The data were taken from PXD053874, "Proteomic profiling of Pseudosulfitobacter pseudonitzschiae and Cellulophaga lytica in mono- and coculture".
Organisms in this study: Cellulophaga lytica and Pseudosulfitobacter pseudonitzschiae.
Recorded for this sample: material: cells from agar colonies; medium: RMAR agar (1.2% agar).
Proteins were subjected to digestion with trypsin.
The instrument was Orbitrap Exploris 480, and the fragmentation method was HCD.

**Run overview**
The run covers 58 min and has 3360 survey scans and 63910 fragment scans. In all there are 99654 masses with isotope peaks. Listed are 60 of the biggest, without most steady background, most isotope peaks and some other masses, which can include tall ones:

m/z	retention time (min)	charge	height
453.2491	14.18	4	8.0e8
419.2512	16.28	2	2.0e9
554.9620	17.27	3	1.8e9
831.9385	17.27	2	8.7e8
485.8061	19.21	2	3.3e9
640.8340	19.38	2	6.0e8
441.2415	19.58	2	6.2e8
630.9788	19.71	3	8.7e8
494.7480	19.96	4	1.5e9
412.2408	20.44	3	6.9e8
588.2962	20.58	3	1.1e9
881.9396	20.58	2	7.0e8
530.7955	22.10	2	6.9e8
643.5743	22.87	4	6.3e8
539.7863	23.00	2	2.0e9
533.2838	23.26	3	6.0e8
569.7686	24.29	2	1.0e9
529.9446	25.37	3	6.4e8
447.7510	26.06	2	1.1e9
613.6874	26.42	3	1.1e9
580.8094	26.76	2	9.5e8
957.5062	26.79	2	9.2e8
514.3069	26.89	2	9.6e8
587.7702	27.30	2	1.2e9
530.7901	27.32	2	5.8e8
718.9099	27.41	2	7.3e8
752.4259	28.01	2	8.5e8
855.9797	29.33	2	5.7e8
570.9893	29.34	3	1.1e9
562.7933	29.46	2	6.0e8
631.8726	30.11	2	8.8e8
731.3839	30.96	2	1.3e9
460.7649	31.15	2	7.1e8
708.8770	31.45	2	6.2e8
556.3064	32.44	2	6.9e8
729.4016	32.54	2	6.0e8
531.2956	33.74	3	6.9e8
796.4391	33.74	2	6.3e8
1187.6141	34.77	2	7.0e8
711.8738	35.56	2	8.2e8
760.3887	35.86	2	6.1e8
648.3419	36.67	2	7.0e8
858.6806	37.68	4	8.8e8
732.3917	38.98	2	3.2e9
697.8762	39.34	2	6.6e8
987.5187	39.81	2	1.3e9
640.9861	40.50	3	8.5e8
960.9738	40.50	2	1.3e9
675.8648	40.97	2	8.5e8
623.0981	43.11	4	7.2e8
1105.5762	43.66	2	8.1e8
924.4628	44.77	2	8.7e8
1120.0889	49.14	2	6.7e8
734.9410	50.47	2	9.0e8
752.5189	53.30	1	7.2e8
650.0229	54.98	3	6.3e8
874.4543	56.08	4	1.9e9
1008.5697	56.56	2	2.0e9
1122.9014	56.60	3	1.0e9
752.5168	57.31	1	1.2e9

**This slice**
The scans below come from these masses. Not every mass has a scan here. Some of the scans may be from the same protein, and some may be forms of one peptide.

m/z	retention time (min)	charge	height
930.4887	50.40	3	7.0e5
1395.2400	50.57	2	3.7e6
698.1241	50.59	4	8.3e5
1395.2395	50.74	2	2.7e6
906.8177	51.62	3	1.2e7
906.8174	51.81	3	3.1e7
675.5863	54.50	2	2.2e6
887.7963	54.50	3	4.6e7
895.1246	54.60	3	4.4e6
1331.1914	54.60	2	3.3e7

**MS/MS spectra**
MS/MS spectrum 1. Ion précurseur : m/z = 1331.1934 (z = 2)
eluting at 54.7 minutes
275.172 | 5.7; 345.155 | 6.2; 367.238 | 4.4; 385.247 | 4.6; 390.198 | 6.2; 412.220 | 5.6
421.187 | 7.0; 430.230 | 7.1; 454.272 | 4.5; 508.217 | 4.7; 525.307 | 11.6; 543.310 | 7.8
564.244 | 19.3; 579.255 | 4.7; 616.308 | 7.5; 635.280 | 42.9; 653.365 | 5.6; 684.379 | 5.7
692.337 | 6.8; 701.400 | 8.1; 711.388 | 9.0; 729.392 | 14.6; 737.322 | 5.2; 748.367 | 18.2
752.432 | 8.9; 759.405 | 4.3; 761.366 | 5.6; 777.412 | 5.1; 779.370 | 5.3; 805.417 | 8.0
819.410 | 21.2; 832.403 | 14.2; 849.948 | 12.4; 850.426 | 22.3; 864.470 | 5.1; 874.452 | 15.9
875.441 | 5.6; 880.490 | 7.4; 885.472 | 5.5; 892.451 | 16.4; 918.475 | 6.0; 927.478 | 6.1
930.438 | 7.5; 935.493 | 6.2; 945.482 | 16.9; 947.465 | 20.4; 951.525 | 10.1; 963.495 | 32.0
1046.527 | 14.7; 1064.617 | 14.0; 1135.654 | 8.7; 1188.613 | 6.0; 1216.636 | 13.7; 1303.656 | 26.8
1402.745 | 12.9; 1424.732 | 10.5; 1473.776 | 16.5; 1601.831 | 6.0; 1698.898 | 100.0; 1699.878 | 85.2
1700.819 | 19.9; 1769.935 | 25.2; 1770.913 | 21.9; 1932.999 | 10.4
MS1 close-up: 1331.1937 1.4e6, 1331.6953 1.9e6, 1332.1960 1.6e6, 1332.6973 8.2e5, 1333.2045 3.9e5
Matched peaks:
275.17 → y2
345.16 → int SAW
367.24 → b4-H2O
385.25 → b4
390.20 → y3
421.19 → int AWY
454.27 → b5-H2O
508.22 → int SAWY
525.31 → b6-H2O
543.31 → b6
564.24 → y4
635.28 → y5
701.40 → a7
711.39 → b7-H2O
729.39 → b7
748.37 → y6
819.41 → y7
849.95 → y17 2+
874.45 → b8-H2O
885.47 → y18 2+
892.45 → b8
930.44 → y8-NH3
945.48 → b9-H2O
947.47 → y8
963.50 → b9
1046.53 → y9
1188.61 → b12
1216.64 → y11
1303.66 → y12
1402.75 → y13
1473.78 → y14
1601.83 → y16
1698.90 → y17
1769.94 → y18
1933.00 → y19
Assignment: LLGTSAWYAPGAAVSGLVQAIAC[+71.0371]DQK 90%
From: Malate dehydrogenase (mdh, F0RGC3)

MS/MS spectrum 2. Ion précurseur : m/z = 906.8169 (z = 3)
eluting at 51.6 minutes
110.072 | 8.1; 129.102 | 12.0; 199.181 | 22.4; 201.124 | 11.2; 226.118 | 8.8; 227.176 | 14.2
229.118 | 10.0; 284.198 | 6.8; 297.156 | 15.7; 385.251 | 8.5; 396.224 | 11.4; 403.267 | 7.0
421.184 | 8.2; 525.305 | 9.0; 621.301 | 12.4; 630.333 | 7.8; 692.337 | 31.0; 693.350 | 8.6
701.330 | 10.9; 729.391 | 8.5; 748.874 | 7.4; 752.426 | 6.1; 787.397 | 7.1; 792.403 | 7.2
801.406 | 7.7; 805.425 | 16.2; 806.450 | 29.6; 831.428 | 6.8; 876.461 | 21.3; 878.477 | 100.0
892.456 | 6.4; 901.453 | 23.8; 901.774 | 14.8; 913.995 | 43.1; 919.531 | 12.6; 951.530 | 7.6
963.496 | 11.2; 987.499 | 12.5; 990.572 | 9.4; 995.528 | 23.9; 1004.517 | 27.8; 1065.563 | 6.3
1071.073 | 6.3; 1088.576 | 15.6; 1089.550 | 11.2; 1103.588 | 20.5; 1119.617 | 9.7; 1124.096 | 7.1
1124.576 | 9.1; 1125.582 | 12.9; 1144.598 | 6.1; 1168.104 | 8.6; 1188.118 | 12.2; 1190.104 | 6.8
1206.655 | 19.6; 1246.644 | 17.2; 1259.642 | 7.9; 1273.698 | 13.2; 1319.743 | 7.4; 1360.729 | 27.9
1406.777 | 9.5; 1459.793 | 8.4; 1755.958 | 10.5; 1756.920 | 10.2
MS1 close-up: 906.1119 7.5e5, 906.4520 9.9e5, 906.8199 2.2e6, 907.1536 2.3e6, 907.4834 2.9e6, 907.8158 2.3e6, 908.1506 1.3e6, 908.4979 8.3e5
Against scan 1, the neutral mass is about 57.06 Da heavier. Recurring here: that scan's b4, b7, b8 and b9. Moved by the same mass: scan 1's y4 to 621.30 (y5 here), y5 to 692.34 (y6 here), y6 to 805.43 (y7 here), y7 to 876.46 (y8 here), y8 to 1004.52 (y9 here).
Matched peaks:
129.10 → y1-H2O
199.18 → a2
226.12 → int APG
227.18 → b2
284.20 → b3
297.16 → int APGA
385.25 → b4
396.22 → int PGAAV
403.27 → y3
525.31 → b6-H2O
621.30 → y5
692.34 → y6
729.39 → b7
805.43 → y7
831.43 → y25 3+
876.46 → y8
878.48 → y18 2+
892.46 → b8
914.00 → y19 2+
963.50 → b9
987.50 → y9-NH3
995.53 → y20 2+
1004.52 → y9
1088.58 → y21 2+
1103.59 → y10
1124.10 → y22 2+
1246.64 → y25 2+
1259.64 → b13
1273.70 → y12
1360.73 → y13
1459.79 → y14
1755.96 → y18
Assignment: LLGTSAWYAPGAAVSGLVQAIACDQKK 90%
From: Malate dehydrogenase (mdh, F0RGC3)

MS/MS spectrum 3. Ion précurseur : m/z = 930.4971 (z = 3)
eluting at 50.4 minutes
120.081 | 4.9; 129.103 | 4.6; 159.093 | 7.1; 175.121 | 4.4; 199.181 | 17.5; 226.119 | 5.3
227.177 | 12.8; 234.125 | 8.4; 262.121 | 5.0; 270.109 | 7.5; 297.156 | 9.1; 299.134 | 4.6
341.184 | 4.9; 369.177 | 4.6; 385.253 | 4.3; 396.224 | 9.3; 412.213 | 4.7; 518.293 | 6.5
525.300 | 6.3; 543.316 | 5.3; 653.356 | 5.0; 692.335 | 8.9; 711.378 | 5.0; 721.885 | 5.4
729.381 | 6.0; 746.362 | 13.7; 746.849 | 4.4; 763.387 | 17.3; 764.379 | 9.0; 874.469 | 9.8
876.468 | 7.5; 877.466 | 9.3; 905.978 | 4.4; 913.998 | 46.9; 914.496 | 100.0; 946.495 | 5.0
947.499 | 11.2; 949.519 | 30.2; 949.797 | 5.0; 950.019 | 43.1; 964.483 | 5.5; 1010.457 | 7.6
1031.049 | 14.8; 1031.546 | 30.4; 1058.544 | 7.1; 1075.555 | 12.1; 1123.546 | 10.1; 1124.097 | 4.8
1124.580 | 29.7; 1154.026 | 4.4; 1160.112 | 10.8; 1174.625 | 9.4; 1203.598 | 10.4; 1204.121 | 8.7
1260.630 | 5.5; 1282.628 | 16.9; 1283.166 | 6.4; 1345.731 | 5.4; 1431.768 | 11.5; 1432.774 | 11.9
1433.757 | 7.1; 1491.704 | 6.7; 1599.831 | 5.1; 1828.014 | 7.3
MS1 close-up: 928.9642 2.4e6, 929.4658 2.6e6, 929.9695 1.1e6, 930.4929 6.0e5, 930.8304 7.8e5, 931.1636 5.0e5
Against scan 2, the neutral mass is about 71.04 Da heavier. The peaks in common include that scan's b2 and b7. Moved by the same mass: scan 2's y5 to 692.34, y6 to 763.39, y7 to 876.47, y8 to 947.50, y9 to 1075.56.
Matched peaks:
129.10 → y1-H2O
159.09 → Imm-W
199.18 → a2
226.12 → int APG
227.18 → b2
297.16 → int APGA
396.22 → int PGAAV
518.29 → y4
525.30 → b6-H2O
543.32 → b6
692.34 → y5
711.38 → b7-H2O
729.38 → b7
746.36 → y6-NH3
763.39 → y6
876.47 → y7
914.00 → y18 2+
914.50 → y18 2+ isotope
947.50 → y8
949.52 → y19 2+
950.02 → y19 2+ isotope
1031.05 → y20 2+
1031.55 → y20 2+ isotope
1058.54 → y9-NH3
1075.56 → y9
1124.10 → y21 2+
1174.63 → y10
1431.77 → y13
1432.77 → y13 isotope
Assignment: LLGTSAWYAPGAAVSGLVQAIAC[+71.0371]DQKK 90%
From: Malate dehydrogenase (mdh, F0RGC3)

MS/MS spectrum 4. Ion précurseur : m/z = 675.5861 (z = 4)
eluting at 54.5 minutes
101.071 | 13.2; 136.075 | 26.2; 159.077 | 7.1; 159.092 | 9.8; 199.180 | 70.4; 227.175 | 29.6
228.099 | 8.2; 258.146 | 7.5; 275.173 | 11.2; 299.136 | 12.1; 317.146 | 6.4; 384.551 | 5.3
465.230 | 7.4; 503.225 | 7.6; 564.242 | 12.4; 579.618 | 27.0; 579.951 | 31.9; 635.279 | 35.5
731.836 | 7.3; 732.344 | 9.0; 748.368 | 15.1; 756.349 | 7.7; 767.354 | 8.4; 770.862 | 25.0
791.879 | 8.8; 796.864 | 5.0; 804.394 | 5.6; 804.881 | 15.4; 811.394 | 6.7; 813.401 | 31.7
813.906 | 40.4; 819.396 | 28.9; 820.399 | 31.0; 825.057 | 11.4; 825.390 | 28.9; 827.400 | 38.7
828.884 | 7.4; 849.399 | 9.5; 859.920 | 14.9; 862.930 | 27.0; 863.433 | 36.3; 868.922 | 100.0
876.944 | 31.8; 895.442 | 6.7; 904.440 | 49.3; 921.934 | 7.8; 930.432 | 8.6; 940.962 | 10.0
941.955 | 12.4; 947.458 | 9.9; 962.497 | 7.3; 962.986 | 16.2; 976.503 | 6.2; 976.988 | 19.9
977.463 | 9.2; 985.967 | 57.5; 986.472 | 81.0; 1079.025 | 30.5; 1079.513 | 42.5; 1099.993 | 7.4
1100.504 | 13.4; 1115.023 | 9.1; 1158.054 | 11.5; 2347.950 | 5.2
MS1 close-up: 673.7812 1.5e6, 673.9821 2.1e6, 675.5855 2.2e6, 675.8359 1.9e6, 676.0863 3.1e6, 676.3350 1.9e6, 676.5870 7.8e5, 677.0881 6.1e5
Matched peaks: no ion series assigned
Assignment: not identified

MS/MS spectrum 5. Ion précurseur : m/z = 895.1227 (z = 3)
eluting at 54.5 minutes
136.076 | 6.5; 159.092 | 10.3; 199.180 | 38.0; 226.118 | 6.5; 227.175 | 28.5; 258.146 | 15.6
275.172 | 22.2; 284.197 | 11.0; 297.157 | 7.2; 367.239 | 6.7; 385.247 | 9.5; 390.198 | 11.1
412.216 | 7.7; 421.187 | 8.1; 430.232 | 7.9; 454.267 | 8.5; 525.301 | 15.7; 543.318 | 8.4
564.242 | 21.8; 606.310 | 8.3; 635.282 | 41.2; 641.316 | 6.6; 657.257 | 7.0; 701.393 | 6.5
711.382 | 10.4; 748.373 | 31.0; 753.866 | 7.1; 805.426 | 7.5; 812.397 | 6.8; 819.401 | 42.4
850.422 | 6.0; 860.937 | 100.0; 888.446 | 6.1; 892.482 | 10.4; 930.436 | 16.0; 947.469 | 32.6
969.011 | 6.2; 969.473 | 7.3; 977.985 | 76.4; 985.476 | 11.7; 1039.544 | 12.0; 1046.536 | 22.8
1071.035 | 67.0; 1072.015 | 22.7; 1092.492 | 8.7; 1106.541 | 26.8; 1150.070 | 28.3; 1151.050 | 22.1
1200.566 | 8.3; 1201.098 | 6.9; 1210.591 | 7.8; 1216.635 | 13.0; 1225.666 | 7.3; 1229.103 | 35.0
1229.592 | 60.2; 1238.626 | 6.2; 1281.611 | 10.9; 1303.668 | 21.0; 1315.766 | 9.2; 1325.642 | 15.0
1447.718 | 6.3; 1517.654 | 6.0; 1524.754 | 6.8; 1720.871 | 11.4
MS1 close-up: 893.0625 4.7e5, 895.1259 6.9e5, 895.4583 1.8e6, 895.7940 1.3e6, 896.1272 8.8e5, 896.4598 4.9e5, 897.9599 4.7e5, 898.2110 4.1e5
Matched peaks: no ion series assigned
Assignment: unidentified

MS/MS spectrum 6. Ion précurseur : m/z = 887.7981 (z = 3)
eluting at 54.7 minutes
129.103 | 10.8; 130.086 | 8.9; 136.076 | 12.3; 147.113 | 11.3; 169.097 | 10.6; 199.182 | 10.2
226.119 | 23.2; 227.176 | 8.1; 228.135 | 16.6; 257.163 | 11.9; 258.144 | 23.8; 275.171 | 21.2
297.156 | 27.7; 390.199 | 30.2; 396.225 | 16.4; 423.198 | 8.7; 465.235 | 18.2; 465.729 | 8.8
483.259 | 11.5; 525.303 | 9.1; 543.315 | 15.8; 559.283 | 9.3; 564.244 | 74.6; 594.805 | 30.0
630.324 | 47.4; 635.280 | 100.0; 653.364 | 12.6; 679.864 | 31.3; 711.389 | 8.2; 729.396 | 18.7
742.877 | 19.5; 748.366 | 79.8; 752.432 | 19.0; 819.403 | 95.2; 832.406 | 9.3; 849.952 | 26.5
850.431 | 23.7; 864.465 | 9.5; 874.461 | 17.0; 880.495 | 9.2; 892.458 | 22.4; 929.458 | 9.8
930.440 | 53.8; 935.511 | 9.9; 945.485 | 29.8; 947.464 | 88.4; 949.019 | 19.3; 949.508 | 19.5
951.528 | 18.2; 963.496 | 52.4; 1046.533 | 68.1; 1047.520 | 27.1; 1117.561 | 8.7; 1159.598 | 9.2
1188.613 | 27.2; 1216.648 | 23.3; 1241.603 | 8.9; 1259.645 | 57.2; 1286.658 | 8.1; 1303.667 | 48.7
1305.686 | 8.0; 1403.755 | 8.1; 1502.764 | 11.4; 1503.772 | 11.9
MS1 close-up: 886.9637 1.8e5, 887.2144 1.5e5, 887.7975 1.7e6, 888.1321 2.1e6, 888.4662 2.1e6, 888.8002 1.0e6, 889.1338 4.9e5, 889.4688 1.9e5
Same neutral mass as scan 1, in a different charge state and at about the same time. Shared peaks include scan 1's y5, y6, y7, y8, y9, y11, y12 and y17 2+.
Matched peaks:
129.10 → y1-H2O
130.09 → y1-NH3
136.08 → Imm-Y
147.11 → y1
169.10 → int AP
199.18 → a2
226.12 → int APG
227.18 → b2
228.14 → int VQ
257.16 → y2-H2O
258.14 → y2-NH3
275.17 → y2
297.16 → int APGA
390.20 → y3
396.23 → int PGAAV
465.24 → y8-H2O 2+
483.26 → int PGAAVS
525.30 → b6-H2O
543.32 → b6
564.24 → y4
635.28 → y5
711.39 → b7-H2O
729.40 → b7
748.37 → y6
819.40 → y7
849.95 → y17 2+
864.47 → a8
892.46 → b8
929.46 → y8-H2O
930.44 → y8-NH3
945.49 → b9-H2O
947.46 → y8
963.50 → b9
1046.53 → y9
1117.56 → b11
1188.61 → b12
1216.65 → y11
1259.65 → b13
1286.66 → y12-NH3
1303.67 → y12
1502.76 → b16
1503.77 → b16 isotope
Assignment: LLGTSAWYAPGAAVSGLVQAIAC[+71.0371]DQK 90%
From: Malate dehydrogenase (mdh, F0RGC3)

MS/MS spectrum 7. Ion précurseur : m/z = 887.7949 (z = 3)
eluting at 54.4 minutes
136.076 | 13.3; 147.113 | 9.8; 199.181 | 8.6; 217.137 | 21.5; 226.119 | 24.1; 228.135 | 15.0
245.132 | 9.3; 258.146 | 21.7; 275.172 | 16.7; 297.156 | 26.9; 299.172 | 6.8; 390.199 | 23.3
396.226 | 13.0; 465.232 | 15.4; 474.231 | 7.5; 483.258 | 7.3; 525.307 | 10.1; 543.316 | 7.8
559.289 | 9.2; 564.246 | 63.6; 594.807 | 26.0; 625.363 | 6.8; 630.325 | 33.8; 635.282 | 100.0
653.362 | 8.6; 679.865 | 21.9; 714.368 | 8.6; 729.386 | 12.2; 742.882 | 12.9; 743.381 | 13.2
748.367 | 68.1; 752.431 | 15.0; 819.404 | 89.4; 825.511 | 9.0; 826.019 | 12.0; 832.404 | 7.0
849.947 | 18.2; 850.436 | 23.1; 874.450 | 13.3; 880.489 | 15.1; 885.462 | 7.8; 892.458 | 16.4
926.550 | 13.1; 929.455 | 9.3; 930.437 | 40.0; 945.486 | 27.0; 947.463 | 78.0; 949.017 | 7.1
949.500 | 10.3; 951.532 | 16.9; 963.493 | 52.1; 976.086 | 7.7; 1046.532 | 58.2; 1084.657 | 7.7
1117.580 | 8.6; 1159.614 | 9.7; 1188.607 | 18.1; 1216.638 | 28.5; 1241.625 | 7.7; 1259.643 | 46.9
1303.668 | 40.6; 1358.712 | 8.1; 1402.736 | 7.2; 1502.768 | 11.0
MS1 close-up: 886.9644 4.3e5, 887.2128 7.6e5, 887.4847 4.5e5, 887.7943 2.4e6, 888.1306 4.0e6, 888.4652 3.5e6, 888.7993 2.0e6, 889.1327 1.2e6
The same neutral mass as scan 1, in a different charge state and at about the same time. The peaks in common include scan 1's y7, y8, y9, y11, y12, y13, y17 2+ and y18 2+.
Matched peaks:
136.08 → Imm-Y
147.11 → y1
199.18 → a2
226.12 → int APG
228.14 → int VQ
258.15 → y2-NH3
275.17 → y2
297.16 → int APGA
299.17 → int VQA
390.20 → y3
396.23 → int PGAAV
465.23 → y8-H2O 2+
474.23 → y8 2+
483.26 → int PGAAVS
525.31 → b6-H2O
543.32 → b6
564.25 → y4
635.28 → y5
748.37 → y6
819.40 → y7
849.95 → y17 2+
874.45 → b8-H2O
885.46 → y18 2+
892.46 → b8
929.46 → y8-H2O
930.44 → y8-NH3
945.49 → b9-H2O
947.46 → y8
963.49 → b9
1046.53 → y9
1159.61 → y10
1188.61 → b12
1216.64 → y11
1241.63 → b13-H2O
1259.64 → b13
1303.67 → y12
1358.71 → b14
1402.74 → y13
1502.77 → b16
Assignment: LLGTSAWYAPGAAVSGLVQAIAC[+71.0371]DQK 90%
From: Malate dehydrogenase (mdh, F0RGC3)

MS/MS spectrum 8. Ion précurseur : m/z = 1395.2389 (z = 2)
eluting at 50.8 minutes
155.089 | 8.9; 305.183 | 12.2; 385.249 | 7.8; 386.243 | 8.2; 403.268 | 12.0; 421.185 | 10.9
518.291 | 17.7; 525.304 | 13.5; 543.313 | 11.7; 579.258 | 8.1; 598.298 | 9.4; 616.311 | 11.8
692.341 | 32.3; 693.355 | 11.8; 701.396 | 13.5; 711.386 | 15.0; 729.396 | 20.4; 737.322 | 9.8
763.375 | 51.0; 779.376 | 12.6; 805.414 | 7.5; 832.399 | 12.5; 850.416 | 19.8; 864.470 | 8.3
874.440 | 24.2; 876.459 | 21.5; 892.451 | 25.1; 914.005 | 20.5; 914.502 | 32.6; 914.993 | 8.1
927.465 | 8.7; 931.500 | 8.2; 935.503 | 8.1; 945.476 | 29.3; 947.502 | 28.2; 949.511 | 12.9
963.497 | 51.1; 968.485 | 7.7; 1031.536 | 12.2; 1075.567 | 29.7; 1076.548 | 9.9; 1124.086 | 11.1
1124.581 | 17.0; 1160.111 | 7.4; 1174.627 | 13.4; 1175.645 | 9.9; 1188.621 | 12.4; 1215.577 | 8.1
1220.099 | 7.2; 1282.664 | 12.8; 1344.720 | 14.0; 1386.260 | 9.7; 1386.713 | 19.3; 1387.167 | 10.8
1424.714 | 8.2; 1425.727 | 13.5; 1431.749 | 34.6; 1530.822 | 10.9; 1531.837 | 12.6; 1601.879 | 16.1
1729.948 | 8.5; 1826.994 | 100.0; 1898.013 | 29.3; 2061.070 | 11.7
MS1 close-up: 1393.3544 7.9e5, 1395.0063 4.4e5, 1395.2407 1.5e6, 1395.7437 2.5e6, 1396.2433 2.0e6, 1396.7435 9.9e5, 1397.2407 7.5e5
The same neutral mass as scan 3, at another charge and at about the same time. Shared peaks include that scan's y7, y8, y9, y10, y13, y18 2+, y19 2+ and y21 2+.
Matched peaks:
385.25 → b4
386.24 → y3-NH3
403.27 → y3
421.19 → int AWY
518.29 → y4
525.30 → b6-H2O
543.31 → b6
692.34 → y5
701.40 → a7
711.39 → b7-H2O
729.40 → b7
763.38 → y6
864.47 → a8
874.44 → b8-H2O
876.46 → y7
892.45 → b8
914.01 → y18 2+
914.50 → y18 2+ isotope
935.50 → a9
945.48 → b9-H2O
947.50 → y8
949.51 → y19 2+
963.50 → b9
1075.57 → y9
1124.09 → y21 2+
1124.58 → y21 2+ isotope
1174.63 → y10
1188.62 → b12
1344.72 → y12
1386.71 → precursor-NH3 2+
1431.75 → y13
1530.82 → y14
1531.84 → y14 isotope
1601.88 → y15
1729.95 → y17
1826.99 → y18
1898.01 → y19
2061.07 → y20
Assignment: LLGTSAWYAPGAAVSGLVQAIAC[+71.0371]DQKK 90%
From: Malate dehydrogenase (mdh, F0RGC3)

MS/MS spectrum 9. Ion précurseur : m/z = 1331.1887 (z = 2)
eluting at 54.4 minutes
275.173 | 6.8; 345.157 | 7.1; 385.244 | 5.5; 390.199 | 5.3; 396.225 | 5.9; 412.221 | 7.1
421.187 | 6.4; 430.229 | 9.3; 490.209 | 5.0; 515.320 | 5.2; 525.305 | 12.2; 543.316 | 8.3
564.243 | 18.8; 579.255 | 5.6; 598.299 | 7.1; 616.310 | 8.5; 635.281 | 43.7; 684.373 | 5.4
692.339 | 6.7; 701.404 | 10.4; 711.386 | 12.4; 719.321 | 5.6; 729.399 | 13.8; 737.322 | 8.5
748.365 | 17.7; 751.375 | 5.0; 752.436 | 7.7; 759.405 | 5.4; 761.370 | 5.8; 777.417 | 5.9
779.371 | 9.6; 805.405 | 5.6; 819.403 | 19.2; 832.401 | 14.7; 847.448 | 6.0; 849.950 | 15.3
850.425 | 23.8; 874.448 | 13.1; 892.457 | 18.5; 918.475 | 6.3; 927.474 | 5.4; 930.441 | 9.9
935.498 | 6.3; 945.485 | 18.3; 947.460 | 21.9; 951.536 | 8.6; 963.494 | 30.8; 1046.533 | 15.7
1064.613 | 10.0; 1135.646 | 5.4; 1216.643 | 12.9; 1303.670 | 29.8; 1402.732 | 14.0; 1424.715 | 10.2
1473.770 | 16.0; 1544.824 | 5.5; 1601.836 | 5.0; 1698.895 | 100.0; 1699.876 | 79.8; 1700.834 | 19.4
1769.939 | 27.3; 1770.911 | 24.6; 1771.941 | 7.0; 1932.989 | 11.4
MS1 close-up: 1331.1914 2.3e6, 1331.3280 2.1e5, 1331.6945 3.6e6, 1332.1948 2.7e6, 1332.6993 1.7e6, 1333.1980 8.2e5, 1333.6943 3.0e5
Same neutral mass as scan 7, at another charge and at about the same time. Shared peaks include scan 7's y6, y7, y8, y9, y11, y12, y13 and y17 2+.
Matched peaks:
275.17 → y2
345.16 → int SAW
385.24 → b4
390.20 → y3
396.23 → int PGAAV
421.19 → int AWY
515.32 → a6
525.31 → b6-H2O
543.32 → b6
564.24 → y4
635.28 → y5
701.40 → a7
711.39 → b7-H2O
729.40 → b7
748.37 → y6
819.40 → y7
849.95 → y17 2+
874.45 → b8-H2O
892.46 → b8
930.44 → y8-NH3
935.50 → a9
945.49 → b9-H2O
947.46 → y8
963.49 → b9
1046.53 → y9
1216.64 → y11
1303.67 → y12
1402.73 → y13
1473.77 → y14
1544.82 → y15
1601.84 → y16
1698.90 → y17
1769.94 → y18
1932.99 → y19
Assignment: LLGTSAWYAPGAAVSGLVQAIAC[+71.0371]DQK 90%
From: Malate dehydrogenase (mdh, F0RGC3)

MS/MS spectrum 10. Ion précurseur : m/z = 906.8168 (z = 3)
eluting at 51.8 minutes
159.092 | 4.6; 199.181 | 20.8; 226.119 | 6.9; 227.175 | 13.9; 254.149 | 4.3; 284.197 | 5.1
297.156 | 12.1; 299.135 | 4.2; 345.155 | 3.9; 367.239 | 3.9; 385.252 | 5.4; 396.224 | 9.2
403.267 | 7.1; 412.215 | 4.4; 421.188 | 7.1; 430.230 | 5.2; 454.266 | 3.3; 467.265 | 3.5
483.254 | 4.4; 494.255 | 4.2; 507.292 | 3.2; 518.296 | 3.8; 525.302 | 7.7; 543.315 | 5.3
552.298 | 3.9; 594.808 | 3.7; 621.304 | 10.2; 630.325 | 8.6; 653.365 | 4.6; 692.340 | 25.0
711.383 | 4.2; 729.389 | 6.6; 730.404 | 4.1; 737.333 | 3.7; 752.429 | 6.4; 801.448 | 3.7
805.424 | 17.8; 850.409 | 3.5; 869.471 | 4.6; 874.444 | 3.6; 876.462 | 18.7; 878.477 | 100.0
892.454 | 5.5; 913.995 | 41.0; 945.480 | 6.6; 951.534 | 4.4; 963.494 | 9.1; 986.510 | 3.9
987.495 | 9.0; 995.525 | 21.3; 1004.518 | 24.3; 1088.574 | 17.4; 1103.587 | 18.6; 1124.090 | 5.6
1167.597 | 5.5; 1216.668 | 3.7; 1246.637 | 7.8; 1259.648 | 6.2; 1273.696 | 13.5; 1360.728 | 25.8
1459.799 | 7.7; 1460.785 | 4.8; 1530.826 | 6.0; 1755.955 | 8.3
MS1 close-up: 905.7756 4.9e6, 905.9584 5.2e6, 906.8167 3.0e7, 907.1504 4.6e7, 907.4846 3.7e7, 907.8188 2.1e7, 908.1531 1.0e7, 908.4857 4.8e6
The same precursor as scan 2 and at about the same time. The peaks in common include that scan's y14, y18, y18 2+, y19 2+, y20 2+, y21 2+, y22 2+ and y25 2+.
Matched peaks:
159.09 → Imm-W
199.18 → a2
226.12 → int APG
227.18 → b2
284.20 → b3
297.16 → int APGA
345.16 → int SAW
367.24 → b4-H2O
396.22 → int PGAAV
403.27 → y3
421.19 → int AWY
454.27 → b5-H2O
483.25 → int PGAAVS
494.26 → y9-NH3 2+
518.30 → y4
525.30 → b6-H2O
543.32 → b6
552.30 → y10 2+
621.30 → y5
692.34 → y6
711.38 → b7-H2O
729.39 → b7
730.40 → y14 2+
801.45 → y16 2+
805.42 → y7
869.47 → y18-H2O 2+
874.44 → b8-H2O
876.46 → y8
878.48 → y18 2+
892.45 → b8
914.00 → y19 2+
945.48 → b9-H2O
963.49 → b9
986.51 → y9-H2O
987.50 → y9-NH3
995.53 → y20 2+
1004.52 → y9
1088.57 → y21 2+
1103.59 → y10
1124.09 → y22 2+
1167.60 → y23 2+
1216.67 → y11
1246.64 → y25 2+
1259.65 → b13
1273.70 → y12
1360.73 → y13
1459.80 → y14
1530.83 → y15
1755.96 → y18
Assignment: LLGTSAWYAPGAAVSGLVQAIACDQKK 90%
From: Malate dehydrogenase (mdh, F0RGC3)

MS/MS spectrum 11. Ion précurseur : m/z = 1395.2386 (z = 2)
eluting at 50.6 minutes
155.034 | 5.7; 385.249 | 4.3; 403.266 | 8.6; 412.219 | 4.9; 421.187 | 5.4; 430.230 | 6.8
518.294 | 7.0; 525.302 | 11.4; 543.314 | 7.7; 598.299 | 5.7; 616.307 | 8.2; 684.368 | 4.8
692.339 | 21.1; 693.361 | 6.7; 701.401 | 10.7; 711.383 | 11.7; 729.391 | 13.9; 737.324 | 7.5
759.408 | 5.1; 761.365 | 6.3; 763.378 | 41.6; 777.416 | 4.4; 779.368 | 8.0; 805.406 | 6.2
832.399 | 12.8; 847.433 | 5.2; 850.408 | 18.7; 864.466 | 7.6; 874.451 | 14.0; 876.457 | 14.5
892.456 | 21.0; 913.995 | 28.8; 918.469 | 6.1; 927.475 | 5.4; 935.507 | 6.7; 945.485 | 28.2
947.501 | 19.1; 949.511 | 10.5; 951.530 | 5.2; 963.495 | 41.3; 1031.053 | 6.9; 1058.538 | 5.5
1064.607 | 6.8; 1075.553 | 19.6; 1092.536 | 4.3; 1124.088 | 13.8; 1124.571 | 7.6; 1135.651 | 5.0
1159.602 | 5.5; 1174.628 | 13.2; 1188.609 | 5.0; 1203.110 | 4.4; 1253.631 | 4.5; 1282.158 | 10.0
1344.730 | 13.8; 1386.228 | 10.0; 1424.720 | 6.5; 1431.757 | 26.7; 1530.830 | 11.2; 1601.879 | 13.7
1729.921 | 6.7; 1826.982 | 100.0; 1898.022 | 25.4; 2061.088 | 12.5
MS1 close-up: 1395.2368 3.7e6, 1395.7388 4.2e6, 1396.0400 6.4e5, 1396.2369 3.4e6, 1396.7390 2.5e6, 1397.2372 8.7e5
The same precursor as scan 8 and at about the same time. Recurring here: that scan's y15, y17, y18, y18 2+, y19, y19 2+, y20 and y21 2+.
Matched peaks:
385.25 → b4
403.27 → y3
421.19 → int AWY
518.29 → y4
525.30 → b6-H2O
543.31 → b6
692.34 → y5
701.40 → a7
711.38 → b7-H2O
729.39 → b7
763.38 → y6
864.47 → a8
874.45 → b8-H2O
876.46 → y7
892.46 → b8
914.00 → y18 2+
945.49 → b9-H2O
947.50 → y8
949.51 → y19 2+
963.50 → b9
1031.05 → y20 2+
1058.54 → y9-NH3
1075.55 → y9
1124.09 → y21 2+
1159.60 → y22 2+
1174.63 → y10
1188.61 → b12
1203.11 → y23 2+
1253.63 → y24 2+
1282.16 → y25 2+
1344.73 → y12
1386.23 → precursor-H2O 2+
1431.76 → y13
1530.83 → y14
1601.88 → y15
1729.92 → y17
1826.98 → y18
1898.02 → y19
2061.09 → y20
Assignment: LLGTSAWYAPGAAVSGLVQAIAC[+71.0371]DQKK 90%
From: Malate dehydrogenase (mdh, F0RGC3)

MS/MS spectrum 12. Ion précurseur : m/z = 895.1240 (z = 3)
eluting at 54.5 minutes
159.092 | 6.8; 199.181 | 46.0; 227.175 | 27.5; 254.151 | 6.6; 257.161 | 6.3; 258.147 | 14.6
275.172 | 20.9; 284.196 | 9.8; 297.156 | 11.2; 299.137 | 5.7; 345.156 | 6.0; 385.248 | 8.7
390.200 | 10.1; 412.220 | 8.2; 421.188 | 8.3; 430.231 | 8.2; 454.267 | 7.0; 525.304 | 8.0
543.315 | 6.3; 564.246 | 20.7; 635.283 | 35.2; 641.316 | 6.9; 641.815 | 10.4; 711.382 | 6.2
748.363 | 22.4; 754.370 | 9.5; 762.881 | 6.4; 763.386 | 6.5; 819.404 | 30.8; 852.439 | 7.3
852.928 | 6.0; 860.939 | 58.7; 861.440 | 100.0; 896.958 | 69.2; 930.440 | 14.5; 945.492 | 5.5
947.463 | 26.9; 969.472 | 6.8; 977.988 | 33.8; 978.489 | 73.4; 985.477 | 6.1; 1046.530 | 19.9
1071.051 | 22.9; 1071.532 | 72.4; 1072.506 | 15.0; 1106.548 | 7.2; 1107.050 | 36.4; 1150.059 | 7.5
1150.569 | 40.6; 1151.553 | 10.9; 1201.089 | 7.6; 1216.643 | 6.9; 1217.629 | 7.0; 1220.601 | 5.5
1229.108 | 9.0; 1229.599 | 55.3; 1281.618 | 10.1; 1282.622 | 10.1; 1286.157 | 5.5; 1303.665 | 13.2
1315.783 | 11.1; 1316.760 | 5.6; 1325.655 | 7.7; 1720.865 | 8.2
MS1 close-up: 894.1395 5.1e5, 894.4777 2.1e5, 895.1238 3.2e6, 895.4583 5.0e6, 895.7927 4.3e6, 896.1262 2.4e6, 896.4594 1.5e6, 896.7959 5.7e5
Matched peaks: no ion series assigned
Assignment: unidentified

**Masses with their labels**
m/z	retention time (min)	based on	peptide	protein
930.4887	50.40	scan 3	LLGTSAWYAPGAAVSGLVQAIAC[+71.0371]DQKK	mdh
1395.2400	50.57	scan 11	LLGTSAWYAPGAAVSGLVQAIAC[+71.0371]DQKK	mdh
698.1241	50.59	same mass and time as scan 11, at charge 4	LLGTSAWYAPGAAVSGLVQAIAC[+71.0371]DQKK	mdh
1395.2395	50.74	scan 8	LLGTSAWYAPGAAVSGLVQAIAC[+71.0371]DQKK	mdh
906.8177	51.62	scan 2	LLGTSAWYAPGAAVSGLVQAIACDQKK	mdh
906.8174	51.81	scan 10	LLGTSAWYAPGAAVSGLVQAIACDQKK	mdh
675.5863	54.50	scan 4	no label	-
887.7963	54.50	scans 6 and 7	LLGTSAWYAPGAAVSGLVQAIAC[+71.0371]DQK	mdh
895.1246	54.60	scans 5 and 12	no label	-
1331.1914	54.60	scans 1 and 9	LLGTSAWYAPGAAVSGLVQAIAC[+71.0371]DQK	mdh

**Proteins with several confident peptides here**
- Scans 1, 2, 3, 6, 7, 8, 9, 10 and 11: 2 peptides of Malate dehydrogenase (mdh, F0RGC3). These scans cover residues 220-246 of its 308 residues.